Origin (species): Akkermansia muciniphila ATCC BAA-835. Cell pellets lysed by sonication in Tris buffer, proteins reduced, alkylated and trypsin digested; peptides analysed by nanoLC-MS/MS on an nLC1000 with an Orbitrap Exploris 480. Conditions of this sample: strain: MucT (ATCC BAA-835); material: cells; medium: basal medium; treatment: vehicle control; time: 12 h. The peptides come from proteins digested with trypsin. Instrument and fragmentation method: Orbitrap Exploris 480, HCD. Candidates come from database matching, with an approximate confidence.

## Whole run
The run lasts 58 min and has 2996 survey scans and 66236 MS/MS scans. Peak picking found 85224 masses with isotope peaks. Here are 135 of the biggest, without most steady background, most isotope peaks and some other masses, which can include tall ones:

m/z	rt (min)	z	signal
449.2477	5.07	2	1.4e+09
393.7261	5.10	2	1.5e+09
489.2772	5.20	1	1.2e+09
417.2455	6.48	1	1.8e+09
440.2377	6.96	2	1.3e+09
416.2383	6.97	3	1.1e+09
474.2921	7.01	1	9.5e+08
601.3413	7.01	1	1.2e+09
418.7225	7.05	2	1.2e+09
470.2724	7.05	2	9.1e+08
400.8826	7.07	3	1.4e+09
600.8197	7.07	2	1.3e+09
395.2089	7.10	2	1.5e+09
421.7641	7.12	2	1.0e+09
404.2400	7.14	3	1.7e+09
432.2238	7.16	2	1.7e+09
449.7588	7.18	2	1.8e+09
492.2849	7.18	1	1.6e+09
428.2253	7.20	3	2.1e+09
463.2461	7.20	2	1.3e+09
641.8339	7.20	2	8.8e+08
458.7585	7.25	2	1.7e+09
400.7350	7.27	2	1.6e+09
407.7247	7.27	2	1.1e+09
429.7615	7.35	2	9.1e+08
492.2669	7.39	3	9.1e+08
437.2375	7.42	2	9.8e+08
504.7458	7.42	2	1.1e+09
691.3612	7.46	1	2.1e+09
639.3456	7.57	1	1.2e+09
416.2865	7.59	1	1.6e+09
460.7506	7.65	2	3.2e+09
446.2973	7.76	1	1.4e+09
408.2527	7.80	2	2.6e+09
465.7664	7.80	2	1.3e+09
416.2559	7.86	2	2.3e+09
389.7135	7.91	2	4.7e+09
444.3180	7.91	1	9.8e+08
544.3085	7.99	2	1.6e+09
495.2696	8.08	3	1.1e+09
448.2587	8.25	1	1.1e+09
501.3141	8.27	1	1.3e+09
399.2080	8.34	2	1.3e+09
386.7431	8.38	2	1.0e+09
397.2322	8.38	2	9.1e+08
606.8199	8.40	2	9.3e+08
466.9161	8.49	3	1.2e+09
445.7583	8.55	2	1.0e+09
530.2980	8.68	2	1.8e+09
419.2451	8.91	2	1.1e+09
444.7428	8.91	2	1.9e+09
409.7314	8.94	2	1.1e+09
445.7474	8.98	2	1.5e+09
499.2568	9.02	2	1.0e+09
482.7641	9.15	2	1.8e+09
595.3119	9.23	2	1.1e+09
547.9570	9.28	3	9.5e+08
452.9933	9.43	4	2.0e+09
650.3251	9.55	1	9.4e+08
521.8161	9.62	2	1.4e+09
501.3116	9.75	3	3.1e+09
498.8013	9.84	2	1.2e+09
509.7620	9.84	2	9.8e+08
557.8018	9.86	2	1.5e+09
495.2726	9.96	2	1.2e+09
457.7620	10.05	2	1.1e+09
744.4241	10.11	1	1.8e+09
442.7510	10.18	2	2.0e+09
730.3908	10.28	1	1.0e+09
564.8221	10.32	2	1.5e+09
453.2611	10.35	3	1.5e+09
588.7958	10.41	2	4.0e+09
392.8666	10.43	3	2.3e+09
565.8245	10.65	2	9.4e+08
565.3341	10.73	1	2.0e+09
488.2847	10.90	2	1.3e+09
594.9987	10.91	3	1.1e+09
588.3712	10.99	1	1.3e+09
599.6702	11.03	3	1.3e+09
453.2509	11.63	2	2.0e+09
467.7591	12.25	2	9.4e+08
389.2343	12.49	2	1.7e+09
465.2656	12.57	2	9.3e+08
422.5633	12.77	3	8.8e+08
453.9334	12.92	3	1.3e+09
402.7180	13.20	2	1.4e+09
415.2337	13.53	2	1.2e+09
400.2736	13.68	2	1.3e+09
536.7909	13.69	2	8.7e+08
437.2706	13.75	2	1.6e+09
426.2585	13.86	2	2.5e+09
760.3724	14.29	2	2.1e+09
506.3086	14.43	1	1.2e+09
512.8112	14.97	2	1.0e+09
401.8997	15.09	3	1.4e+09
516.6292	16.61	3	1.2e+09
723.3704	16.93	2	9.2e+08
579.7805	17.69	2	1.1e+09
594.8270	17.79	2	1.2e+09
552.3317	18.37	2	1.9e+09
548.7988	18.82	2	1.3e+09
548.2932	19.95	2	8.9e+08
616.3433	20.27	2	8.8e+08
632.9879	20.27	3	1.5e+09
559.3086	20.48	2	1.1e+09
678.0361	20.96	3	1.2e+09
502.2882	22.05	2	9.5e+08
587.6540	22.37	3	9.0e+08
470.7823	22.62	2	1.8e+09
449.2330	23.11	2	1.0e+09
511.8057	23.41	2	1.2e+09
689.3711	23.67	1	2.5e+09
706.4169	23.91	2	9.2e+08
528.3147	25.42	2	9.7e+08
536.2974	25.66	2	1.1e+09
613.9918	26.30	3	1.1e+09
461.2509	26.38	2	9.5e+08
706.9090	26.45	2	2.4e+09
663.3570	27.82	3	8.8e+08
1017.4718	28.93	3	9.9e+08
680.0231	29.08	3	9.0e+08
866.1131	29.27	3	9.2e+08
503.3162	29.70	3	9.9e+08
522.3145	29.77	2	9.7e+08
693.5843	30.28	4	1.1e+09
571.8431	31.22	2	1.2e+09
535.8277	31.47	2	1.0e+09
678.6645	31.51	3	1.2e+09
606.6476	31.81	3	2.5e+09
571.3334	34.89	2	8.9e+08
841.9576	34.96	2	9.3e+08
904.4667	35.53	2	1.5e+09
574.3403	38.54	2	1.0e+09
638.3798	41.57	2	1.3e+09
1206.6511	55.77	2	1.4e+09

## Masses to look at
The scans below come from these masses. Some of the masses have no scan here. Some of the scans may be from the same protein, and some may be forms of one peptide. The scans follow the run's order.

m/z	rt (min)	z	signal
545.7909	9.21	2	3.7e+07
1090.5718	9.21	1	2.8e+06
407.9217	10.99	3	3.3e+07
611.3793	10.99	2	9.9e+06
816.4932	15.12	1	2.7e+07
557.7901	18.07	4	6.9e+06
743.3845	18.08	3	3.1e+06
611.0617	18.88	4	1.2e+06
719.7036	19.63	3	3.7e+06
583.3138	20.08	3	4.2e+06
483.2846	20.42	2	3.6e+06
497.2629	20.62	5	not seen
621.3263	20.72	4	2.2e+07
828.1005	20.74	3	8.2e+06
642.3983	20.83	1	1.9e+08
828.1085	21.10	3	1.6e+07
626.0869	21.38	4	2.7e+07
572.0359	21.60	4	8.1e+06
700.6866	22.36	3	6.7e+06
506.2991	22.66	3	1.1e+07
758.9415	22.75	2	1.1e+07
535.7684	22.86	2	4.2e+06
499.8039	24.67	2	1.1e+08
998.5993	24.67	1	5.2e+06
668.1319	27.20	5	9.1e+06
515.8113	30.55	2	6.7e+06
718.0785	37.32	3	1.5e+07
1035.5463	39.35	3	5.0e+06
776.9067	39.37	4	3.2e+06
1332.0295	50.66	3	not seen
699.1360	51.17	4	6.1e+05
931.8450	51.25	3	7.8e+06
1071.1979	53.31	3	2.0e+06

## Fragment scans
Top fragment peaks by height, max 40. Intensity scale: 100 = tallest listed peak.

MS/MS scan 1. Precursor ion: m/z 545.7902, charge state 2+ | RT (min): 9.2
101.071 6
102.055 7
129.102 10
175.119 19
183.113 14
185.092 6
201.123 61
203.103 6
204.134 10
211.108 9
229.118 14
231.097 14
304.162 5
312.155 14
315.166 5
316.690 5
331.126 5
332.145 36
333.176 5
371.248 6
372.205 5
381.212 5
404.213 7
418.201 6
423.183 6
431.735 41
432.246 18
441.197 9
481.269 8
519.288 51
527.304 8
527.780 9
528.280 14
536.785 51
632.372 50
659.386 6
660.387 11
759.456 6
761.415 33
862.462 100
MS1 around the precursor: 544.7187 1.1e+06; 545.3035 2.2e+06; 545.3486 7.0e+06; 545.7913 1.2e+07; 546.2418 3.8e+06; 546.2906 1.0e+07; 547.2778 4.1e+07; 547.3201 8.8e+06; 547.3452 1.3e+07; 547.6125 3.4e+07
Annotated peaks: y(1) +R 175.119; y(2) +E 304.162; y(4) +SK 519.288; y(5) +L 632.372; y(5) 2+ 316.690; y(6) +E 761.415; y(6) 2+ 381.212; y(7) +T 862.462; y(7) 2+ 431.735; y(8) 2+ +V 481.269; b(2) +EV 229.118; y(6)-H2O 2+ 372.205; b(2)-H2O 211.108; b(3)-H2O 312.155; b(4)-H2O 441.197; a(1) 102.055; a(2) 201.123; precursor-H2O 2+ 536.785; internal TE-CO 203.103; internal TE 231.097
Likeliest peptide: EVTELSKER, 99%

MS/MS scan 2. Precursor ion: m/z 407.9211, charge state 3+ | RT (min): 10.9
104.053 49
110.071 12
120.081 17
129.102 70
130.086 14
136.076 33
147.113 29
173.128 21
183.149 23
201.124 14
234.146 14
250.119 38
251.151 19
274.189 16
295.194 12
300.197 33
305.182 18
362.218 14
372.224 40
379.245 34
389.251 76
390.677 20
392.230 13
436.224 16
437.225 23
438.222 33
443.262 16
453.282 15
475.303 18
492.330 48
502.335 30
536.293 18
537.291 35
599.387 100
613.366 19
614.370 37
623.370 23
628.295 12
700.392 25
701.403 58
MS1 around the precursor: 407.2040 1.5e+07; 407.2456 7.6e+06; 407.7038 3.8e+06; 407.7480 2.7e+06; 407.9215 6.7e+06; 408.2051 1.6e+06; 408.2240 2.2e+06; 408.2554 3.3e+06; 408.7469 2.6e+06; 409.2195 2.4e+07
Annotated peaks: y(1) +K 147.113; y(4) +GGK 389.251; y(5) +I 502.335; y(6) +P 599.387; y(6) 2+ 300.197; b(3) +KIH 379.245; b(4) +I 492.330; b(5) +M 623.370; y(1)-H2O 129.102; y(1)-NH3 130.086; y(4)-NH3 372.224; b(3)-NH3 362.218; b(4)-NH3 475.303; internal IH 251.151; internal PIGGK 453.282; immonium M 104.053; immonium H 110.071
Likeliest peptide: KIHIMPIGGKK, 99%

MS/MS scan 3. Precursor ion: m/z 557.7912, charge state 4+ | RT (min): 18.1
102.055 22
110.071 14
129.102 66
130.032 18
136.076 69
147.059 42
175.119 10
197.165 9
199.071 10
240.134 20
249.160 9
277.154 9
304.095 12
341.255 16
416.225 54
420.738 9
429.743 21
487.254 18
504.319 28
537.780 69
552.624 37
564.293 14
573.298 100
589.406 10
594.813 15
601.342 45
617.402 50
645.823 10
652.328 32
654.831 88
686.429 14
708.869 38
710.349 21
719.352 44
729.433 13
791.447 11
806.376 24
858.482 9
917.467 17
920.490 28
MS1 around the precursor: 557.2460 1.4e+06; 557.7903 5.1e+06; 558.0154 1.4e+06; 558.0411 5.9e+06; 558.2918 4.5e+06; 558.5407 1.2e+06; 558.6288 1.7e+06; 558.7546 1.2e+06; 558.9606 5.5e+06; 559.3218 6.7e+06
Annotated peaks: y(1) +R 175.119; y(4) +PSG 416.225; y(6) +GK 601.342; y(7) +K 729.433; y(8) +E 858.482; y(8) 2+ 429.743; y(9) 2+ +D 487.254; y(10) 2+ +T 537.780; y(11) 2+ +A 573.298; y(12) 2+ +Y 654.831; y(13) 2+ +E 719.352; y(14) 2+ +C(+71.04) 806.376; b(3) +KVI 341.255; b(4) +Y 504.319; b(5) +L 617.402; b(6) +C(+71.04) 791.447; b(7) +E 920.490; y(8)-H2O 2+ 420.738; y(11)-H2O 2+ 564.293; y(12)-H2O 2+ 645.823; y(13)-H2O 2+ 710.349; a(5) 589.406; internal IY-CO 249.160; internal IY 277.154; internal C(+71.04)E 304.095; immonium E 102.055; immonium Y 136.076
Likeliest peptide: KVIYLC(+71.04)EYATDEKGKPSGR, 90%

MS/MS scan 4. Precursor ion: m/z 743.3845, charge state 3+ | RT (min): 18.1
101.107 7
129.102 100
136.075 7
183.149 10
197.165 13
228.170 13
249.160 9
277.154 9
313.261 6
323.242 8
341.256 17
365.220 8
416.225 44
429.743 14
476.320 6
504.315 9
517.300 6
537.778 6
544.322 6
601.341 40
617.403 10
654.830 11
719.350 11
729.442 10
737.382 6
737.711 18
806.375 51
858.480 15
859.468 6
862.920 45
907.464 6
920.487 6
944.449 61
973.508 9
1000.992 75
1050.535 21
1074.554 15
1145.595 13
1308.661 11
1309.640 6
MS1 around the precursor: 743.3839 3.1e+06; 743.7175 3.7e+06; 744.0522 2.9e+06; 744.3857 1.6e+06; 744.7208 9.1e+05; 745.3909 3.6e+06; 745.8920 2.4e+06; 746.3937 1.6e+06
Same neutral mass as scan 3, in a different charge state and at about the same time. Recurring here: scan 3's y(6), y(7), y(8), y(8) 2+, y(10) 2+, y(12) 2+, y(13) 2+ and y(14) 2+.
Annotated peaks: y(4) 416.225; y(5) +K 544.322; y(6) +G 601.341; y(7) +K 729.442; y(7) 2+ 365.220; y(8) +E 858.480; y(8) 2+ 429.743; y(9) +D 973.508; y(10) +T 1074.554; y(10) 2+ 537.778; y(11) +A 1145.595; y(12) +Y 1308.661; y(12) 2+ 654.830; y(13) 2+ +E 719.350; y(14) 2+ +C(+71.04) 806.375; y(15) 2+ +L 862.920; y(16) 2+ +Y 944.449; y(17) 2+ +I 1000.992; y(18) 2+ +V 1050.535; b(2) +KV 228.170; b(3) +I 341.256; b(4) +Y 504.315; b(5) +L 617.403; b(7) +C(+71.04)E 920.487; b(3)-H2O 323.242; a(1) 101.107; a(3) 313.261; a(4) 476.320; precursor-H2O 3+ 737.382; precursor-NH3 3+ 737.711; internal IY-CO 249.160; internal IY 277.154; immonium Y 136.075
Likeliest peptide: KVIYLC(+71.04)EYATDEKGKPSGR, 90%

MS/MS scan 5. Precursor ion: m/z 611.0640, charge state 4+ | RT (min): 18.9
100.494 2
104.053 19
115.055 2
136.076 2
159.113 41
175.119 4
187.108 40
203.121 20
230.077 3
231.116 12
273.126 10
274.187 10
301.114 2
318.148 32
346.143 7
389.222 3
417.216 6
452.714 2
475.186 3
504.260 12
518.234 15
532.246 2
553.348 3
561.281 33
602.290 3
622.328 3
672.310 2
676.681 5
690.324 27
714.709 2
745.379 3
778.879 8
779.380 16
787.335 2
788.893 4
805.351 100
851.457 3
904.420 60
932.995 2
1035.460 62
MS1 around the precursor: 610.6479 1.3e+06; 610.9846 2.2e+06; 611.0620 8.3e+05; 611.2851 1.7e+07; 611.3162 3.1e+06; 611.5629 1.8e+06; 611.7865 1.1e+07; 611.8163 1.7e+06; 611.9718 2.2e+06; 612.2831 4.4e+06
Annotated peaks: y(1) +R 175.119; y(14) 2+ 851.457; y(15) 2+ +Y 932.995; y(15) 3+ 622.328; y(16) 3+ +Y 676.681; b(2) +DN 230.077; b(3) +A 301.114; immonium Y 136.076
Likeliest peptide: DNALYYSDWSKDKKPEAVRR, 90%
Probable co-eluting peptide: SVMVDEGPTMR/2 at m/z 611.28, with b(2) 187.108; b(3) 318.148; b(4) 417.216; y(4) 504.260; b(5) 532.246; y(5) 561.281; y(6) 690.324; y(7) 805.351; y(8) 904.420; y(9) 1035.460

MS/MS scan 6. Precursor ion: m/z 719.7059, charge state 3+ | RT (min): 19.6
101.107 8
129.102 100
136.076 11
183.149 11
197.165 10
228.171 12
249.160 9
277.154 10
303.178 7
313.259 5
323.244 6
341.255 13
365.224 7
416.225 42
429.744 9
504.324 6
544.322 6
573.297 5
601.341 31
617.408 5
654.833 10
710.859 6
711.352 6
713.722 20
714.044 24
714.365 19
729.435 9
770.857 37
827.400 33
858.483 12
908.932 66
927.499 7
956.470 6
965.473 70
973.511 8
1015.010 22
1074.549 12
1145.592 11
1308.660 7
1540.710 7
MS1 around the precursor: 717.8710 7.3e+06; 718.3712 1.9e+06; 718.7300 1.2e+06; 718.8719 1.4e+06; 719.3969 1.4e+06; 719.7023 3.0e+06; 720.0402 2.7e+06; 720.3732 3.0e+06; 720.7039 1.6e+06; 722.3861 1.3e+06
Against scan 4, this peptide measures about 71.04 Da lighter. Recurring here: scan 4's y(7) 2+, y(8), y(8) 2+, y(9), y(10), y(11), y(12) and y(12) 2+. Shifted by that mass, divided by the ion's charge: that scan's y(14) 2+ to 770.857, y(15) 2+ to 827.400, y(16) 2+ to 908.932, y(17) 2+ to 965.473, y(18) 2+ to 1015.010.
Annotated peaks: y(4) 416.225; y(5) +K 544.322; y(6) +G 601.341; y(7) +K 729.435; y(7) 2+ 365.224; y(8) +E 858.483; y(8) 2+ 429.744; y(9) +D 973.511; y(10) +T 1074.549; y(11) +A 1145.592; y(11) 2+ 573.297; y(12) +Y 1308.660; y(12) 2+ 654.833; y(14) +CE 1540.710; y(14) 2+ 770.857; y(15) 2+ +L 827.400; y(16) 2+ +Y 908.932; y(17) 2+ +I 965.473; y(18) 2+ +V 1015.010; b(2) +KV 228.171; b(3) +I 341.255; b(4) +Y 504.324; b(5) +L 617.408; y(9)-NH3 956.470; b(3)-H2O 323.244; a(1) 101.107; a(3) 313.259; internal IY-CO 249.160; internal IY 277.154; immonium Y 136.076
Likeliest peptide: KVIYLCEYATDEKGKPSGR, 99%

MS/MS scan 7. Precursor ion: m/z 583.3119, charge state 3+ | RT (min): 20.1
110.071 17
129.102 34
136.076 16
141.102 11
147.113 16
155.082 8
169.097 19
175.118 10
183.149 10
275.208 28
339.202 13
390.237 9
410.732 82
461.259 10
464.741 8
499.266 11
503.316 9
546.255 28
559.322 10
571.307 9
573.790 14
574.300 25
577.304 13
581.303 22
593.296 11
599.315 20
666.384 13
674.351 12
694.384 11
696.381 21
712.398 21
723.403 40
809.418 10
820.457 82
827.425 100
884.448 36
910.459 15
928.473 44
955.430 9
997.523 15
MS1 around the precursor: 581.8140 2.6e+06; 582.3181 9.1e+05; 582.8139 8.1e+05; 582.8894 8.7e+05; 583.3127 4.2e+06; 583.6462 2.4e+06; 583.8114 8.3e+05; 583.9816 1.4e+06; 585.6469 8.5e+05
Annotated peaks: y(1) +K 147.113; y(2) +K 275.208; y(3) +D 390.237; y(4) +L 503.316; y(5) +Y 666.384; y(6) +G 723.403; y(7) +P 820.457; y(7) 2+ 410.732; y(8) 2+ +T 461.259; b(5) 599.315; b(6) +L 712.398; b(7) +D 827.425; b(8) +T 928.473; b(8) 2+ 464.741; y(1)-H2O 129.102; b(5)-H2O 581.303; b(6)-H2O 694.384; b(7)-H2O 809.418; b(8)-H2O 910.459; precursor-H2O 3+ 577.304; internal PG 155.082; internal PGYLD 546.255; internal PGYLDK 674.351; immonium Y 136.076
Likeliest peptide: EIREALDTPGYLDKK, 99%

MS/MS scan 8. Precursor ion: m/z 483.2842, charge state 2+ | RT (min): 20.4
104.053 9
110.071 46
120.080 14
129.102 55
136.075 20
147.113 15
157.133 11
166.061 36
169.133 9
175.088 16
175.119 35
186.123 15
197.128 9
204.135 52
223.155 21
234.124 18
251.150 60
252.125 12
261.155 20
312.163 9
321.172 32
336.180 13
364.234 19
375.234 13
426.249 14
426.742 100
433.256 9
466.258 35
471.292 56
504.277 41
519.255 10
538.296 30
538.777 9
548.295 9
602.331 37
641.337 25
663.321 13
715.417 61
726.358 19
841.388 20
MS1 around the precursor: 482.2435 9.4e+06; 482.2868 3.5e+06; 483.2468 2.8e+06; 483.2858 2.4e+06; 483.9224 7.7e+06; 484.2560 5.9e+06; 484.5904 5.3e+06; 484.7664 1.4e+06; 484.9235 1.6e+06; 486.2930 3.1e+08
Annotated peaks: y(1) +K 147.113; y(2) +G 204.135; y(3) +G 261.155; y(5) +PI 471.292; y(6) +M 602.331; y(7) +I 715.417; y(8) 2+ +H 426.742; b(2) +IH 251.150; b(3) +I 364.234; y(1)-H2O 129.102; y(2)-H2O 186.123; a(2) 223.155; immonium M 104.053; immonium H 110.071
Likeliest peptide: IHIMPIGGK, 99%
Probable co-eluting peptide: LNGKPVDGMYSIR/3 at m/z 483.92, with y(1) 175.119; y(3) 375.234; y(4) 538.296; y(6) 726.358; y(7) 841.388

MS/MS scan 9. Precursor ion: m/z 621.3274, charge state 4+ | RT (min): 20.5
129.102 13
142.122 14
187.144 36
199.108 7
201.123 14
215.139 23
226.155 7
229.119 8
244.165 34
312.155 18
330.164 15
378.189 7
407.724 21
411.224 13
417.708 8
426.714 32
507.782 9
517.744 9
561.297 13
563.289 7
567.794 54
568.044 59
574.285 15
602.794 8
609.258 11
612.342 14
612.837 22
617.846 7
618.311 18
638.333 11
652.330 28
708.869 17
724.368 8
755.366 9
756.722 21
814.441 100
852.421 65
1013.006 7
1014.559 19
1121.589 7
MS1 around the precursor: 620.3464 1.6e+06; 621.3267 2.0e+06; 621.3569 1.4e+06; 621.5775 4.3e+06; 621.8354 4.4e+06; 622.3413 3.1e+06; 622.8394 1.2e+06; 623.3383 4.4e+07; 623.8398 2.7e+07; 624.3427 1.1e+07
Annotated peaks: y(2) +PK 244.165; y(6) 618.311; y(7) +H 755.366; y(7) 2+ 378.189; y(8) +P 852.421; y(8) 2+ 426.714; y(11) +GVI 1121.589; y(12) 2+ +L 617.846; y(20) 3+ 724.368; y(21) 3+ +P 756.722; y(21) 4+ 567.794; b(2) +LT 215.139; y(1)-H2O 129.102; y(2)-H2O 226.155; y(4)-NH3 2+ 229.119; y(8)-H2O 2+ 417.708; a(2) 187.144; y(21) 4+ isotope 568.044
Likeliest peptide: LTPTEKDKDGYLGVIPHGSTEPK, 90%

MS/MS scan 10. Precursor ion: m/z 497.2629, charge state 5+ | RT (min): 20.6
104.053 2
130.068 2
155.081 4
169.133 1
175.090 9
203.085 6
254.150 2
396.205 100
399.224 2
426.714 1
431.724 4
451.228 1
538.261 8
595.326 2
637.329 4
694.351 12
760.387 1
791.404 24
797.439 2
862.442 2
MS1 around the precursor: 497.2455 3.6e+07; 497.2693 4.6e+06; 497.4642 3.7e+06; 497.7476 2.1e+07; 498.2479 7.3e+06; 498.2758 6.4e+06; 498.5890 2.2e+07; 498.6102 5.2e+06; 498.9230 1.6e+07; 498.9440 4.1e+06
Annotated peaks: y(8) 2+ 426.714
Likeliest peptide: LTPTEKDKDGYLGVIPHGSTEPK, 60%
Probable co-eluting peptide: MAPGVSFER/2 at m/z 497.25, with b(2) 203.085; y(3) 451.228; y(4) 538.261; y(5) 637.329; y(6) 694.351; y(7) 791.404; y(8) 862.442

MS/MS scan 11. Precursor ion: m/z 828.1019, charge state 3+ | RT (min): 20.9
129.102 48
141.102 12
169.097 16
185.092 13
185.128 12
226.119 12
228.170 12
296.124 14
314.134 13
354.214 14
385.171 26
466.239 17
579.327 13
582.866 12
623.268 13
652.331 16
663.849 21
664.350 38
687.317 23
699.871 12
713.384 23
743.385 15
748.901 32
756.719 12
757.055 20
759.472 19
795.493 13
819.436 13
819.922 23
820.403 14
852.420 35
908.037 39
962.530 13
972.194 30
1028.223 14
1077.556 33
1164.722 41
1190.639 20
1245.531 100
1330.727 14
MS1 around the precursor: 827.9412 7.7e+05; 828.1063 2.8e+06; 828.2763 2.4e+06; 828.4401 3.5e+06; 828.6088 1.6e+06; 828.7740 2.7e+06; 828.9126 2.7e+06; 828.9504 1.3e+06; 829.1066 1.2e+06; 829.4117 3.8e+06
Annotated peaks: y(8) 852.420; y(21) 3+ 756.719; y(1)-H2O 129.102; y(20)-NH3 2+ 1077.556; y(21) 3+ isotope 757.055
Likeliest peptide: LTPTEKDKDGYLGVIPHGSTEPK, 60%

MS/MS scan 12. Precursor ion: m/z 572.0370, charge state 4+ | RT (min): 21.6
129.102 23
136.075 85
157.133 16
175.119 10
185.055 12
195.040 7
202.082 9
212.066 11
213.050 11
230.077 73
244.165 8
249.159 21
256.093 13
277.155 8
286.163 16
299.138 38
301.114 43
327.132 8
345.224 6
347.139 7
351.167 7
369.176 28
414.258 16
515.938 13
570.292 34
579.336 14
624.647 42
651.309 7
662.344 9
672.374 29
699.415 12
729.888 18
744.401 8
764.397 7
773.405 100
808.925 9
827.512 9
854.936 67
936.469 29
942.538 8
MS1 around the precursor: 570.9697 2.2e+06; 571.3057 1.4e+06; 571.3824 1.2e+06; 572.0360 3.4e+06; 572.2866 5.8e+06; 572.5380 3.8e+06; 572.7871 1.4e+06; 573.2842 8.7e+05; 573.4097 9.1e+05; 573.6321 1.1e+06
Relative to scan 5, this peptide measures about 156.11 Da lighter. Shared peaks include that scan's b(2), b(3) and y(1). Moved by the same mass, divided by the ion's charge: scan 5's y(14) 2+ to 773.405 (y(13) 2+ here), y(15) 2+ to 854.936 (y(14) 2+ here), y(15) 3+ to 570.292 (y(14) 3+ here), y(16) 3+ to 624.647 (y(15) 3+ here).
Annotated peaks: y(1) +R 175.119; y(3) +AV 345.224; y(5) 2+ +PE 286.163; y(6) +K 699.415; y(7) +K 827.512; y(7) 2+ 414.258; y(8) +D 942.538; y(10) 2+ +SK 579.336; y(11) 2+ +W 672.374; y(12) 2+ +D 729.888; y(13) 2+ +S 773.405; y(13) 3+ 515.938; y(14) 2+ +Y 854.936; y(14) 3+ 570.292; y(15) 2+ +Y 936.469; y(15) 3+ 624.647; y(16) 3+ +L 662.344; b(2) +DN 230.077; b(3) +A 301.114; y(5)-H2O 2+ 277.155; y(13)-H2O 2+ 764.397; b(2)-H2O 212.066; b(2)-NH3 213.050; a(2) 202.082; internal YY-CO 299.138; internal YY 327.132; immonium Y 136.075
Likeliest peptide: DNALYYSDWSKDKKPEAVR, 99%

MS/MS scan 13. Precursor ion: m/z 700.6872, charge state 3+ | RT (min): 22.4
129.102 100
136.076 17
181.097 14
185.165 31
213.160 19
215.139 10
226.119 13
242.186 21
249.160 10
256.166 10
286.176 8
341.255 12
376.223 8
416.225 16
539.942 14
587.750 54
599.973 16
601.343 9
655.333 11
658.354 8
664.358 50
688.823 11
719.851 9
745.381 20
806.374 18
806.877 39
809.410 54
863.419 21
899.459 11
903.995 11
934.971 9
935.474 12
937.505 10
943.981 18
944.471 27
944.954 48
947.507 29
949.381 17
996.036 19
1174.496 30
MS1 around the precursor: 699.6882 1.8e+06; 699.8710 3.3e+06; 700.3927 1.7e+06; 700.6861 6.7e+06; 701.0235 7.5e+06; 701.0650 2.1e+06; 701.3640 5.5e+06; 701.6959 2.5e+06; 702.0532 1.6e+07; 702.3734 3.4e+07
Annotated peaks: y(4) 416.225; y(6) +GK 601.343; y(14) 2+ 806.374; b(2) +VI 213.160; b(3) +Y 376.223; a(2) 185.165; immonium Y 136.076
Likeliest peptide: VIYLC(+71.04)EYATDEKGKPSGR, 35%

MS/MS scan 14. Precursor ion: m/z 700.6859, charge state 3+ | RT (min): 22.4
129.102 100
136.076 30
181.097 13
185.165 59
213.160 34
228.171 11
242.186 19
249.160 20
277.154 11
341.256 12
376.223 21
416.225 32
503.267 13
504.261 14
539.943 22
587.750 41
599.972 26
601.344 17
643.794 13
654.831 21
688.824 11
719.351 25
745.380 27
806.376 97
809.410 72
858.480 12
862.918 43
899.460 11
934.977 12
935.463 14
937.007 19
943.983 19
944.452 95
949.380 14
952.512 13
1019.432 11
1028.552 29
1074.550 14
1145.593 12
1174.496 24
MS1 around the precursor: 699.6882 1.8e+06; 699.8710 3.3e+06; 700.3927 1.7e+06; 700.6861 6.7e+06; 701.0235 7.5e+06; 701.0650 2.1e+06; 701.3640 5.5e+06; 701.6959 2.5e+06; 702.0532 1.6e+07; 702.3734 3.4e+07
Compared with scan 4, the neutral mass is about 128.10 Da lighter. The peaks in common include scan 4's y(8), y(10), y(11), y(12) 2+, y(13) 2+, y(14) 2+, y(15) 2+ and y(16) 2+. Moved by the same mass: scan 4's b(3) to 213.160 (b(2) here), b(4) to 376.223 (b(3) here).
Annotated peaks: y(4) 416.225; y(6) +GK 601.344; y(8) +EK 858.480; y(10) +TD 1074.550; y(11) +A 1145.593; y(12) 2+ +Y 654.831; y(13) 2+ +E 719.351; y(14) 2+ +C(+71.04) 806.376; y(15) 2+ +L 862.918; y(16) 2+ +Y 944.452; b(2) +VI 213.160; b(3) +Y 376.223; a(2) 185.165; internal IY-CO 249.160; internal IY 277.154; immonium Y 136.076
Likeliest peptide: VIYLC(+71.04)EYATDEKGKPSGR, 90%

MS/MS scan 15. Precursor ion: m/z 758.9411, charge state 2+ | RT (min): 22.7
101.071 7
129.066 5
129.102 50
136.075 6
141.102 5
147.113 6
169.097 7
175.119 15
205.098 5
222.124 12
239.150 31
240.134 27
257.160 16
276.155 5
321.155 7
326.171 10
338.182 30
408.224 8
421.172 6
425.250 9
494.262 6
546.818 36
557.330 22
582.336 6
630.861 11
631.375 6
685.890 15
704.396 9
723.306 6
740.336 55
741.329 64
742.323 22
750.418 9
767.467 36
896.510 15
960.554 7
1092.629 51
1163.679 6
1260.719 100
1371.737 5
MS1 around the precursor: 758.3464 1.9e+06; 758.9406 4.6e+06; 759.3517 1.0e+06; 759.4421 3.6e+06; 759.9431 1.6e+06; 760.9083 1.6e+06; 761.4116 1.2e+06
Annotated peaks: y(1) +K 147.113; y(2) +E 276.155; y(5) +PAL 557.330; y(7) +PL 767.467; y(8) +E 896.510; y(10) +PV 1092.629; y(10) 2+ 546.818; y(11) 2+ +A 582.336; y(12) +P 1260.719; y(12) 2+ 630.861; b(2) +KQ 257.160; b(4) +PA 425.250; b(7) +PVE 750.418; b(9) +PL 960.554; b(13) 2+ 685.890; y(1)-H2O 129.102; b(2)-H2O 239.150; b(2)-NH3 240.134; b(4)-NH3 408.224; internal PA-CO 141.102; internal PA 169.097; internal PVE 326.171; internal PAPVE 494.262; immonium Q 101.071
Likeliest peptide: KQPAPVEPLPALEK, 99%

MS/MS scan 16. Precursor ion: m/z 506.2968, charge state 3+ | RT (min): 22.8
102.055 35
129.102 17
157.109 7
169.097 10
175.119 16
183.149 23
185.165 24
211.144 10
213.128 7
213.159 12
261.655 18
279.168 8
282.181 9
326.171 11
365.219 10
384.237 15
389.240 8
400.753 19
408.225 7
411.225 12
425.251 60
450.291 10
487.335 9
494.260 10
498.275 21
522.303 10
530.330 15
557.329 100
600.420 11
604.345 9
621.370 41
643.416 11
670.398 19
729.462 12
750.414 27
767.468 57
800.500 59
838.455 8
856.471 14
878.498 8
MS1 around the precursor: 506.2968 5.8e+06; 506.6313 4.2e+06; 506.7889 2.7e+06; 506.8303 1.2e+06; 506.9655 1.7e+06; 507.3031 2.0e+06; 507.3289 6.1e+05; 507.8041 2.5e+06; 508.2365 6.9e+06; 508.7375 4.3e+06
Same neutral mass as scan 15, in a different charge state and at about the same time. The peaks in common include that scan's b(4), b(7), y(5) and y(7).
Annotated peaks: y(3) +LEK 389.240; y(5) +PA 557.329; y(5) 2+ 279.168; y(7) +PL 767.468; y(7) 2+ 384.237; b(4) 425.251; b(4) 2+ 213.128; b(5) +P 522.303; b(5) 2+ 261.655; b(6) +V 621.370; b(7) +E 750.414; y(1)-H2O 129.102; y(8)-H2O 878.498; b(3)-NH3 2+ 169.097; b(4)-NH3 408.225; b(6)-NH3 604.345; internal PL-CO 183.149; internal PL 211.144; internal LPA 282.181; internal PVE 326.171; internal PAPV 365.219; internal PALE 411.225; internal PAPVE 494.260; immonium E 102.055
Likeliest peptide: KQPAPVEPLPALEK, 90%
Probable co-eluting peptide: LVAELAKLR/2 at m/z 506.83, with y(1) 175.119; b(2) 213.159; y(4) 487.335; y(5) 600.420; y(6) 729.462; y(7) 800.500

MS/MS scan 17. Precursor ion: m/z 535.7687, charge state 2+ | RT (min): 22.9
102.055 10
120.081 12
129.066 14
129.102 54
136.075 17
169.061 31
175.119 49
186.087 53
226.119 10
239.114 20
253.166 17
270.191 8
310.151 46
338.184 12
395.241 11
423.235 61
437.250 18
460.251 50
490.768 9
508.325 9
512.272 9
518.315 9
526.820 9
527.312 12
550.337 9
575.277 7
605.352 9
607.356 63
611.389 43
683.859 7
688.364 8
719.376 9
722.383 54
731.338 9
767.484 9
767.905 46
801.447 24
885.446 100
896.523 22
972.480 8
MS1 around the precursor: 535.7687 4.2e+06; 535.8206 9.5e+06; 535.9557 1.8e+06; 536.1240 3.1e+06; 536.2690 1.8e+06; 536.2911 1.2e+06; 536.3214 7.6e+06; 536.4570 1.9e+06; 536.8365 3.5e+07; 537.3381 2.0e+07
Annotated peaks: y(1) +R 175.119; y(2) +Y 338.184; y(3) +V 437.250; y(4) +L 550.337; y(5) +G 607.356; y(6) +D 722.383; y(7) +Y 885.446; b(2) +GQ 186.087; b(2)-NH3 169.061; immonium Y 136.075
Likeliest peptide: GQYDGLVYR, 99%
Probable co-eluting peptide: LRLLDGVER/2 at m/z 535.82, with b(2) 270.191; y(4) 460.251; y(5) 575.277; b(5) 611.389; y(6) 688.364; y(7) 801.447; b(8) 896.523

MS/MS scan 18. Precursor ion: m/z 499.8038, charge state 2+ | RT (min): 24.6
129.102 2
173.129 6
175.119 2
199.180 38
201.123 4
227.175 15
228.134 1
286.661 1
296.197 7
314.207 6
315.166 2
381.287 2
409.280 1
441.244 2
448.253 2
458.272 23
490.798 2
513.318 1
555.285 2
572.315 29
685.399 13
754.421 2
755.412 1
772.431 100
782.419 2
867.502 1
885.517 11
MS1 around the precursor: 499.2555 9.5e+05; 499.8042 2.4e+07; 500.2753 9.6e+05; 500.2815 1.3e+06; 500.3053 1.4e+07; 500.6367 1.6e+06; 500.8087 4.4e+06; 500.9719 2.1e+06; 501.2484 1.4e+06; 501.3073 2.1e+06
Annotated peaks: y(1) +R 175.119; y(4) +PVS 458.272; y(5) +N 572.315; y(5) 2+ 286.661; y(6) +I 685.399; y(7) +S 772.431; y(8) +L 885.517; b(2) +LL 227.175; b(3) +S 314.207; y(4)-NH3 441.244; y(5)-NH3 555.285; y(7)-H2O 754.421; y(8)-H2O 867.502; b(3)-H2O 296.197; b(4)-H2O 409.280; a(2) 199.180; precursor-H2O 2+ 490.798; internal LS-CO 173.129; internal LS 201.123; internal IN 228.134; internal SIN 315.166
Likeliest peptide: LLSINPVSR, 99%

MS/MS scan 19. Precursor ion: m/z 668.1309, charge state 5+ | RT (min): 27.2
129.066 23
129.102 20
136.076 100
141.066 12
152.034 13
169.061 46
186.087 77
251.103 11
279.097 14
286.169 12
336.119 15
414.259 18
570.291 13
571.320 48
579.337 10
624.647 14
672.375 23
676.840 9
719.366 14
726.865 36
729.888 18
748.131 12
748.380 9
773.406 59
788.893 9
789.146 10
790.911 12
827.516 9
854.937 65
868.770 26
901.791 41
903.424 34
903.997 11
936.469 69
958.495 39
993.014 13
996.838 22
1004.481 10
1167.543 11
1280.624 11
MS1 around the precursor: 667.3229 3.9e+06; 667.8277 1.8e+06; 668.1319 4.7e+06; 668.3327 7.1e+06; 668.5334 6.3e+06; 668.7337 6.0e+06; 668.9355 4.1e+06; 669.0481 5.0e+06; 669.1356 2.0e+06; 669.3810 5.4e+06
Relative to scan 12, this peptide measures about 1051.50 Da heavier. Shared peaks include that scan's y(10) 2+, y(11) 2+, y(12) 2+, y(13) 2+, y(14) 2+, y(14) 3+, y(15) 2+ and y(15) 3+.
Annotated peaks: y(5) 571.320; y(7) +KK 827.516; y(7) 2+ 414.259; y(10) 2+ +SKD 579.337; y(11) 2+ +W 672.375; y(12) 2+ +D 729.888; y(13) 2+ +S 773.406; y(14) 2+ +Y 854.937; y(14) 3+ 570.291; y(15) 2+ +Y 936.469; y(15) 3+ 624.647; y(16) 2+ +L 993.014; y(21) 3+ 868.770; y(22) 3+ +V 901.791; y(24) 3+ +GL 958.495; y(25) 3+ +D 996.838; b(2) +GQ 186.087; b(10) 1167.543; b(2)-NH3 169.061; internal YS 251.103; internal YD 279.097; internal YDG 336.119; immonium Y 136.076
Likeliest peptide: GQYDGLVYRDNALYYSDWSKDKKPEAVR, 99%

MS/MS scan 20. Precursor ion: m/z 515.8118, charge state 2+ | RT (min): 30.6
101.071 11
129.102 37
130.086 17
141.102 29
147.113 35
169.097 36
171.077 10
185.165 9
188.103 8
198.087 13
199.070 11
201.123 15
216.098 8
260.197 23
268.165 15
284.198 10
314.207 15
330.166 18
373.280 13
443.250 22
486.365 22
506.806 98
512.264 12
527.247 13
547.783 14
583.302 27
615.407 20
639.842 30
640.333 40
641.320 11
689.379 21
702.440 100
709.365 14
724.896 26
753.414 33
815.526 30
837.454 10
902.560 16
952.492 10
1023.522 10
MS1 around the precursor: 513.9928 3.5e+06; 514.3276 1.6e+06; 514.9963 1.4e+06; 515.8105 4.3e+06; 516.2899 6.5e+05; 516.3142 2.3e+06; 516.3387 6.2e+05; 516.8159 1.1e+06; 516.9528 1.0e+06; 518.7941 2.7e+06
Annotated peaks: y(1) +K 147.113; y(2) +I 260.197; y(3) +L 373.280; y(4) +L 486.365; y(5) +E 615.407; y(6) +S 702.440; y(7) +I 815.526; y(8) +S 902.560; b(2) +QS 216.098; y(1)-H2O 129.102; y(1)-NH3 130.086; b(2)-H2O 198.087; b(2)-NH3 199.070; b(5)-H2O 527.247; b(6)-H2O 640.333; b(6)-NH3 641.320; b(7)-H2O 753.414; a(1) 101.071; a(2) 188.103; precursor-H2O 2+ 506.806; internal SI 201.123; internal ISE 330.166; internal ISEL 443.250
Likeliest peptide: QSISELLIK, 99%

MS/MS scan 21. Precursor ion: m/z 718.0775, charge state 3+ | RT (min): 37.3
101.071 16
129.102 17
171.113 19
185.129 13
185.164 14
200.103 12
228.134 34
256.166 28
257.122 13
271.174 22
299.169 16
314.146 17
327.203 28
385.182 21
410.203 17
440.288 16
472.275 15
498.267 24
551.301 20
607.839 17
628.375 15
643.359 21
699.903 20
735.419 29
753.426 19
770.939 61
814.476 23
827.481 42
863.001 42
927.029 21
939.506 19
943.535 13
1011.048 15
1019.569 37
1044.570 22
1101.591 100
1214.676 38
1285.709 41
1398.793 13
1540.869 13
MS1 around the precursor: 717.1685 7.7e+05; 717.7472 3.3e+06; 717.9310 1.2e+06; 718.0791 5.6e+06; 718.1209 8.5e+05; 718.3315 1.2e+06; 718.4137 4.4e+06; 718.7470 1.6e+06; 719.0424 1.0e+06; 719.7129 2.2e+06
Annotated peaks: y(4) 472.275; y(5) +R 628.375; y(7) +SV 814.476; y(9) +TE 1044.570; y(10) +G 1101.591; y(10) 2+ 551.301; y(11) +L 1214.676; y(11) 2+ 607.839; y(12) +A 1285.709; y(12) 2+ 643.359; y(13) +L 1398.793; y(13) 2+ 699.903; y(14) 2+ +A 735.419; y(15) +A 1540.869; y(15) 2+ 770.939; y(16) 2+ +I 827.481; y(17) 2+ +A 863.001; y(18) 2+ +Q 927.029; y(21) 2+ +GGA 1019.569; b(2) +IG 171.113; b(3) +G 228.134; b(4) +A 299.169; b(6) +QA 498.267; b(9) +IAA 753.426; y(1)-H2O 129.102; y(21)-NH3 2+ 1011.048; b(5)-NH3 410.203; a(4) 271.174; internal AI 185.129; internal AQ 200.103; internal AIA 256.166; internal GAQ 257.122; internal GGAQ 314.146; internal AIAA 327.203; immonium Q 101.071
Likeliest peptide: IGGAQAIAALALGTESVRPVEK via the M+1 peak, 90%

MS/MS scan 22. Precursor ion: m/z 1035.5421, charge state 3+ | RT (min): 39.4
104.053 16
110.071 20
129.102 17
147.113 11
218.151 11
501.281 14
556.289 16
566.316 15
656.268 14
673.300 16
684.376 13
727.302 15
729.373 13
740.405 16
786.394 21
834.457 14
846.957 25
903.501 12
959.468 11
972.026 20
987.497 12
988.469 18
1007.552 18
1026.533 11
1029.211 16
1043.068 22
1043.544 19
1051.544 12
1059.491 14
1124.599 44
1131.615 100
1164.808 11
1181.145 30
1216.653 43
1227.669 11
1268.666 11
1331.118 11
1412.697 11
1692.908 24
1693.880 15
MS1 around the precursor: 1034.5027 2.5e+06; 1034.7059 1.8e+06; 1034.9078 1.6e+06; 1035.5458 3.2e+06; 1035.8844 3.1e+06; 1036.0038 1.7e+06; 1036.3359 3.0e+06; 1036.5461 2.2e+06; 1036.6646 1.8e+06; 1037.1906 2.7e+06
Annotated peaks: y(1) +K 147.113; y(2) +A 218.151; y(11) 1131.615; y(11) 2+ 566.316; y(12) +H 1268.666; y(13) 2+ +V 684.376; y(16) +PLD 1692.908; y(16) 2+ 846.957; y(17) 2+ +L 903.501; y(18) 2+ +H 972.026; y(19) 2+ +A 1007.552; y(20) 2+ +A 1043.068; y(21) 2+ +Y 1124.599; y(22) 2+ +I 1181.145; y(23) 2+ +A 1216.653; b(7) 673.300; b(14) 1412.697; b(19) 2+ 987.497; y(1)-H2O 129.102; b(7)-NH3 656.268; b(8)-NH3 727.302; immonium M 104.053; immonium H 110.071
Likeliest peptide: AAMDGNLAIYAAHLPLDVHPAYGNNALLAK, 90%

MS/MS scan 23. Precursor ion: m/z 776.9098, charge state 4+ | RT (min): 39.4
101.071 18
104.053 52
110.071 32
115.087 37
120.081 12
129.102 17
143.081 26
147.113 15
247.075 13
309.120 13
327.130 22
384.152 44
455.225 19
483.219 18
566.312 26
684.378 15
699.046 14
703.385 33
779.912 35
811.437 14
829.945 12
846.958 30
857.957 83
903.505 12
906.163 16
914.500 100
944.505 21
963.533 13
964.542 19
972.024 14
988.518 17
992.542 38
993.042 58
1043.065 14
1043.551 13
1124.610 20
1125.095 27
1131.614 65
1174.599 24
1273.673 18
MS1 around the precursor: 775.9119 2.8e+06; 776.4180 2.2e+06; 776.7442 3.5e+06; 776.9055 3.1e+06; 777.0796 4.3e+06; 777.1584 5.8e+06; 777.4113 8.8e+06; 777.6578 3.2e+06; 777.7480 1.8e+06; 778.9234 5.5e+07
The same neutral mass as scan 22, in a different charge state and at about the same time. Shared peaks include scan 22's y(11), y(11) 2+, y(13) 2+, y(16) 2+, y(17) 2+, y(18) 2+, y(20) 2+ and y(21) 2+.
Annotated peaks: y(1) +K 147.113; y(9) 963.533; y(11) +PA 1131.614; y(11) 2+ 566.312; y(13) 2+ +VH 684.378; y(16) 2+ +PLD 846.958; y(17) 2+ +L 903.505; y(18) 2+ +H 972.024; y(20) 2+ +AA 1043.065; y(21) 2+ +Y 1124.610; y(23) 3+ +AI 811.437; y(26) 3+ +GNL 906.163; y(27) 3+ +D 944.505; b(2) +AA 143.081; y(1)-H2O 129.102; a(2) 115.087; immonium M 104.053; immonium H 110.071
Likeliest peptide: AAMDGNLAIYAAHLPLDVHPAYGNNALLAK, 90%

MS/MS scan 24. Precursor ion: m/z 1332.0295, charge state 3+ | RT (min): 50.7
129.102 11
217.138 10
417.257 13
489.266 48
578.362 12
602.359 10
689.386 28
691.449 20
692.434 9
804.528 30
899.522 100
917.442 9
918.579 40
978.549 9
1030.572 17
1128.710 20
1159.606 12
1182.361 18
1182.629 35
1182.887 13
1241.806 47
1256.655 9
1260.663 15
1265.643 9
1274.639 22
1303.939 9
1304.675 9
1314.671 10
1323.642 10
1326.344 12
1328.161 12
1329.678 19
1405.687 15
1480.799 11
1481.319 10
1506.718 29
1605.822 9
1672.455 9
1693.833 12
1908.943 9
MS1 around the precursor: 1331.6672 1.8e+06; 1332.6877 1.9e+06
Annotated peaks: y(4) 489.266; y(5) +I 602.359; y(6) +S 689.386; y(8) +PL 899.522; y(9) +M 1030.572; y(10) +E 1159.606; y(11) +D 1274.639; y(12) +M 1405.687; y(13) +T 1506.718; b(5) 578.362; b(6) +L 691.449; b(7) +I 804.528; b(8) +N 918.579; b(10) +PL 1128.710; b(11) +I 1241.806; y(1)-H2O 129.102; b(18)-H2O 2+ 978.549; precursor-NH3 3+ 1326.344
Likeliest peptide: ILTLHLINPLITTQEEGSISQSVTMDEMPLSINLDK, 90%

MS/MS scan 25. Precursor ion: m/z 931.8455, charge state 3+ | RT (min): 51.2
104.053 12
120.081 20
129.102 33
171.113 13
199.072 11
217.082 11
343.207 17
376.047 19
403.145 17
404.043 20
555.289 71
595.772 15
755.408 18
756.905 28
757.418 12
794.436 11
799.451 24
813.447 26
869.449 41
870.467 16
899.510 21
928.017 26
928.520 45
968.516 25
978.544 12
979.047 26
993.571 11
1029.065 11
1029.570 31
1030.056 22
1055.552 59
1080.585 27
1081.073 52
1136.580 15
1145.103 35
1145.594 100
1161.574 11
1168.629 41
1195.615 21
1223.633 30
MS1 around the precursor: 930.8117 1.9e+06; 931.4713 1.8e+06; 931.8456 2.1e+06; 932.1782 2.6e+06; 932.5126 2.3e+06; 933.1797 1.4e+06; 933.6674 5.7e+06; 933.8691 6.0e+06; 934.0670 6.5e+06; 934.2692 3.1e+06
Annotated peaks: y(3) +APR 343.207; y(5) +PD 555.289; y(7) +SI 755.408; y(8) +N 869.449; y(9) +V 968.516; y(10) +S 1055.552; y(11) +L 1168.629; b(9) 993.571; b(14) 2+ 756.905; b(15) 2+ +I 813.447; immonium F 120.081
Likeliest peptide: SKIELHTAISFLDGILSVNSIPDAPR, 90%

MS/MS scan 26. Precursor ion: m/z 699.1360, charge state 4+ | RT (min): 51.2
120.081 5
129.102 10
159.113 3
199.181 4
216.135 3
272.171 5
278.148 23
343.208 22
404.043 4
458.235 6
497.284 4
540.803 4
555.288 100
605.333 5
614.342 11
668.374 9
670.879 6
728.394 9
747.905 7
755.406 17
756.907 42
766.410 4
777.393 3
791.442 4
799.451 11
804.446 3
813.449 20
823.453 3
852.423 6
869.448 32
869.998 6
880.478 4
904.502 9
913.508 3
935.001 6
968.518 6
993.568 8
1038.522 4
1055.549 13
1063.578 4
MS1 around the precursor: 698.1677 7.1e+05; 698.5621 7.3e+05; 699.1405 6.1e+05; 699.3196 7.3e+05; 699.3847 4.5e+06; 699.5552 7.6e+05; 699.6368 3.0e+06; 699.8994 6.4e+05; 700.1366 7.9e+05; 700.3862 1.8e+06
The same neutral mass as scan 25, in a different charge state and at about the same time. Shared peaks include scan 25's b(14) 2+, b(15) 2+, y(3), y(5), y(7), y(8), y(9) and y(10).
Annotated peaks: y(2) +PR 272.171; y(3) +A 343.208; y(4) +D 458.235; y(5) +P 555.288; y(5) 2+ 278.148; y(6) +I 668.374; y(7) +S 755.406; y(8) +N 869.448; y(9) +V 968.518; y(10) +S 1055.549; b(2) +SK 216.135; b(8) 880.478; b(9) +I 993.568; b(9) 2+ 497.284; b(10) 2+ +S 540.803; b(11) 2+ +F 614.342; b(12) 2+ +L 670.879; b(13) 2+ +D 728.394; b(14) 2+ +G 756.907; b(15) 2+ +I 813.449; b(16) 2+ +L 869.998; b(17) 2+ +S 913.508; b(20) 2+ +VNS 1063.578; y(8)-NH3 852.423; y(10)-NH3 1038.522; b(7)-H2O 791.442; b(11)-H2O 2+ 605.333; b(14)-H2O 2+ 747.905; b(15)-H2O 2+ 804.446; b(17)-H2O 2+ 904.502; immonium F 120.081
Likeliest peptide: SKIELHTAISFLDGILSVNSIPDAPR, 98%

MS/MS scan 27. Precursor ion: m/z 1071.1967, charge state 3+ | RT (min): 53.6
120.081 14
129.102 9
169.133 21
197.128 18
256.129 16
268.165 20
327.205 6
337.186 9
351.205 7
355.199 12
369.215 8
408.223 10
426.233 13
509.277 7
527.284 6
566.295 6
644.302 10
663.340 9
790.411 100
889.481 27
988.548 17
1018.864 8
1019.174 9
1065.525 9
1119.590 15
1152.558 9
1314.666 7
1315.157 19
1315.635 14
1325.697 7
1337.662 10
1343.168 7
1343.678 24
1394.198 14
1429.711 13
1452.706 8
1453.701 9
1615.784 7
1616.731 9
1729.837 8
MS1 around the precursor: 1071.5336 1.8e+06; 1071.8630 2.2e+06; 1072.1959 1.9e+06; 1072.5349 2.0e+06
Annotated peaks: y(7) 790.411; y(8) +V 889.481; y(9) +V 988.548; y(10) +M 1119.590; y(12) +SM 1337.662; y(13) +D 1452.706; y(14) +Y 1615.784; y(24) 2+ 1314.666; y(25) 2+ +G 1343.168; b(3) +SAP 256.129; b(4) +V 355.199; b(5) +A 426.233; b(6) +T 527.284; y(1)-H2O 129.102; b(4)-H2O 337.186; b(5)-H2O 408.223; b(6)-H2O 509.277; b(7)-H2O 566.295; b(8)-H2O 663.340; a(4) 327.205; precursor-NH3 3+ 1065.525; internal PV-CO 169.133; internal PV 197.128; internal APV 268.165; internal PVAT 369.215; immonium F 120.081; y(24) 2+ isotope 1315.157; y(13) isotope 1453.701
Likeliest peptide: SAPVATGPVEGAADFILYDSMMVVPGMTEKK, 90%

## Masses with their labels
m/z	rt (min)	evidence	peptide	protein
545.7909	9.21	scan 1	EVTELSKER	Putative ATP/GTP-binding protein (B2ULC2)
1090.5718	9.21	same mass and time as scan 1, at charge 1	EVTELSKER	Putative ATP/GTP-binding protein (B2ULC2)
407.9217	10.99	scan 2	KIHIMPIGGKK	Putative ATP/GTP-binding protein (B2ULC2)
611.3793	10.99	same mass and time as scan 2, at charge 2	KIHIMPIGGKK	Putative ATP/GTP-binding protein (B2ULC2)
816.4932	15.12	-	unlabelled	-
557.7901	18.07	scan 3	KVIYLC(+71.04)EYATDEKGKPSGR	Putative ATP/GTP-binding protein (B2ULC2)
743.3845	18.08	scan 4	KVIYLC(+71.04)EYATDEKGKPSGR	Putative ATP/GTP-binding protein (B2ULC2)
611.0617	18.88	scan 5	DNALYYSDWSKDKKPEAVRR	Putative ATP/GTP-binding protein (B2ULC2)
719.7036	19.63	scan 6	KVIYLCEYATDEKGKPSGR	Putative ATP/GTP-binding protein (B2ULC2)
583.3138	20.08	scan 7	EIREALDTPGYLDKK	Permease YjgP/YjgQ family protein (B2UMV4)
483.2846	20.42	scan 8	IHIMPIGGK	Putative ATP/GTP-binding protein (B2ULC2)
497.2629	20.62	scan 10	LTPTEKDKDGYLGVIPHGSTEPK (uncertain)	Putative ATP/GTP-binding protein (B2ULC2), if the peptide is right
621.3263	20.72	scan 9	LTPTEKDKDGYLGVIPHGSTEPK	Putative ATP/GTP-binding protein (B2ULC2)
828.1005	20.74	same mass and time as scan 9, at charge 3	LTPTEKDKDGYLGVIPHGSTEPK	Putative ATP/GTP-binding protein (B2ULC2)
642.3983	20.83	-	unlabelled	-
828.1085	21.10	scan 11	LTPTEKDKDGYLGVIPHGSTEPK (uncertain)	Putative ATP/GTP-binding protein (B2ULC2), if the peptide is right
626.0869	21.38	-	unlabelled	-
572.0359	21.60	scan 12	DNALYYSDWSKDKKPEAVR	Putative ATP/GTP-binding protein (B2ULC2)
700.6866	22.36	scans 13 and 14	VIYLC(+71.04)EYATDEKGKPSGR	Putative ATP/GTP-binding protein (B2ULC2)
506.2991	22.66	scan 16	KQPAPVEPLPALEK	Putative ATP/GTP-binding protein (B2ULC2)
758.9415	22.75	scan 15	KQPAPVEPLPALEK	Putative ATP/GTP-binding protein (B2ULC2)
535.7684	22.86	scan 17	GQYDGLVYR	Putative ATP/GTP-binding protein (B2ULC2)
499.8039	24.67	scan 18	LLSINPVSR	Putative ATP/GTP-binding protein (B2ULC2)
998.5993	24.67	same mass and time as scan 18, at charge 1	LLSINPVSR	Putative ATP/GTP-binding protein (B2ULC2)
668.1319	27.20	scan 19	GQYDGLVYRDNALYYSDWSKDKKPEAVR	Putative ATP/GTP-binding protein (B2ULC2)
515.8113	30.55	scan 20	QSISELLIK	Permease YjgP/YjgQ family protein (B2UMV4)
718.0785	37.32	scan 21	IGGAQAIAALALGTESVRPVEK via the M+1 peak	Histidinol dehydrogenase (B2UMH6)
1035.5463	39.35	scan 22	AAMDGNLAIYAAHLPLDVHPAYGNNALLAK	GTP cyclohydrolase 1 type 2 homolog (B2UL65)
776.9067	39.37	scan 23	AAMDGNLAIYAAHLPLDVHPAYGNNALLAK	GTP cyclohydrolase 1 type 2 homolog (B2UL65)
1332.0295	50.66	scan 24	ILTLHLINPLITTQEEGSISQSVTMDEMPLSINLDK	Permease YjgP/YjgQ family protein (B2UMV4)
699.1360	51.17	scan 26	SKIELHTAISFLDGILSVNSIPDAPR	GTP cyclohydrolase 1 type 2 homolog (B2UL65)
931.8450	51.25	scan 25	SKIELHTAISFLDGILSVNSIPDAPR	GTP cyclohydrolase 1 type 2 homolog (B2UL65)
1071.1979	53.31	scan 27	SAPVATGPVEGAADFILYDSMMVVPGMTEKK	Putative ATP/GTP-binding protein (B2ULC2)

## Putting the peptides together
- Scans 1, 2, 3, 4, 5, 6, 8, 9, 12, 14, 15, 16, 17, 18, 19 and 27: 13 peptides of Putative ATP/GTP-binding protein (Amuc_0066, B2ULC2). These scans cover residues 22-35, 64-86, 191-256 and 264-304 of its 304 residues. Scans 10, 11 and 13 may belong here too.
- Scans 7, 20 and 24: 3 peptides of Permease YjgP/YjgQ family protein (Amuc_0318, B2UMV4). These scans cover residues 128-136, 203-238 and 253-267 of its 363 residues.
- Scans 22, 23, 25 and 26: 2 peptides of GTP cyclohydrolase 1 type 2 homolog (Amuc_0007, B2UL65). These scans cover residues 2-27 and 89-118 of its 259 residues.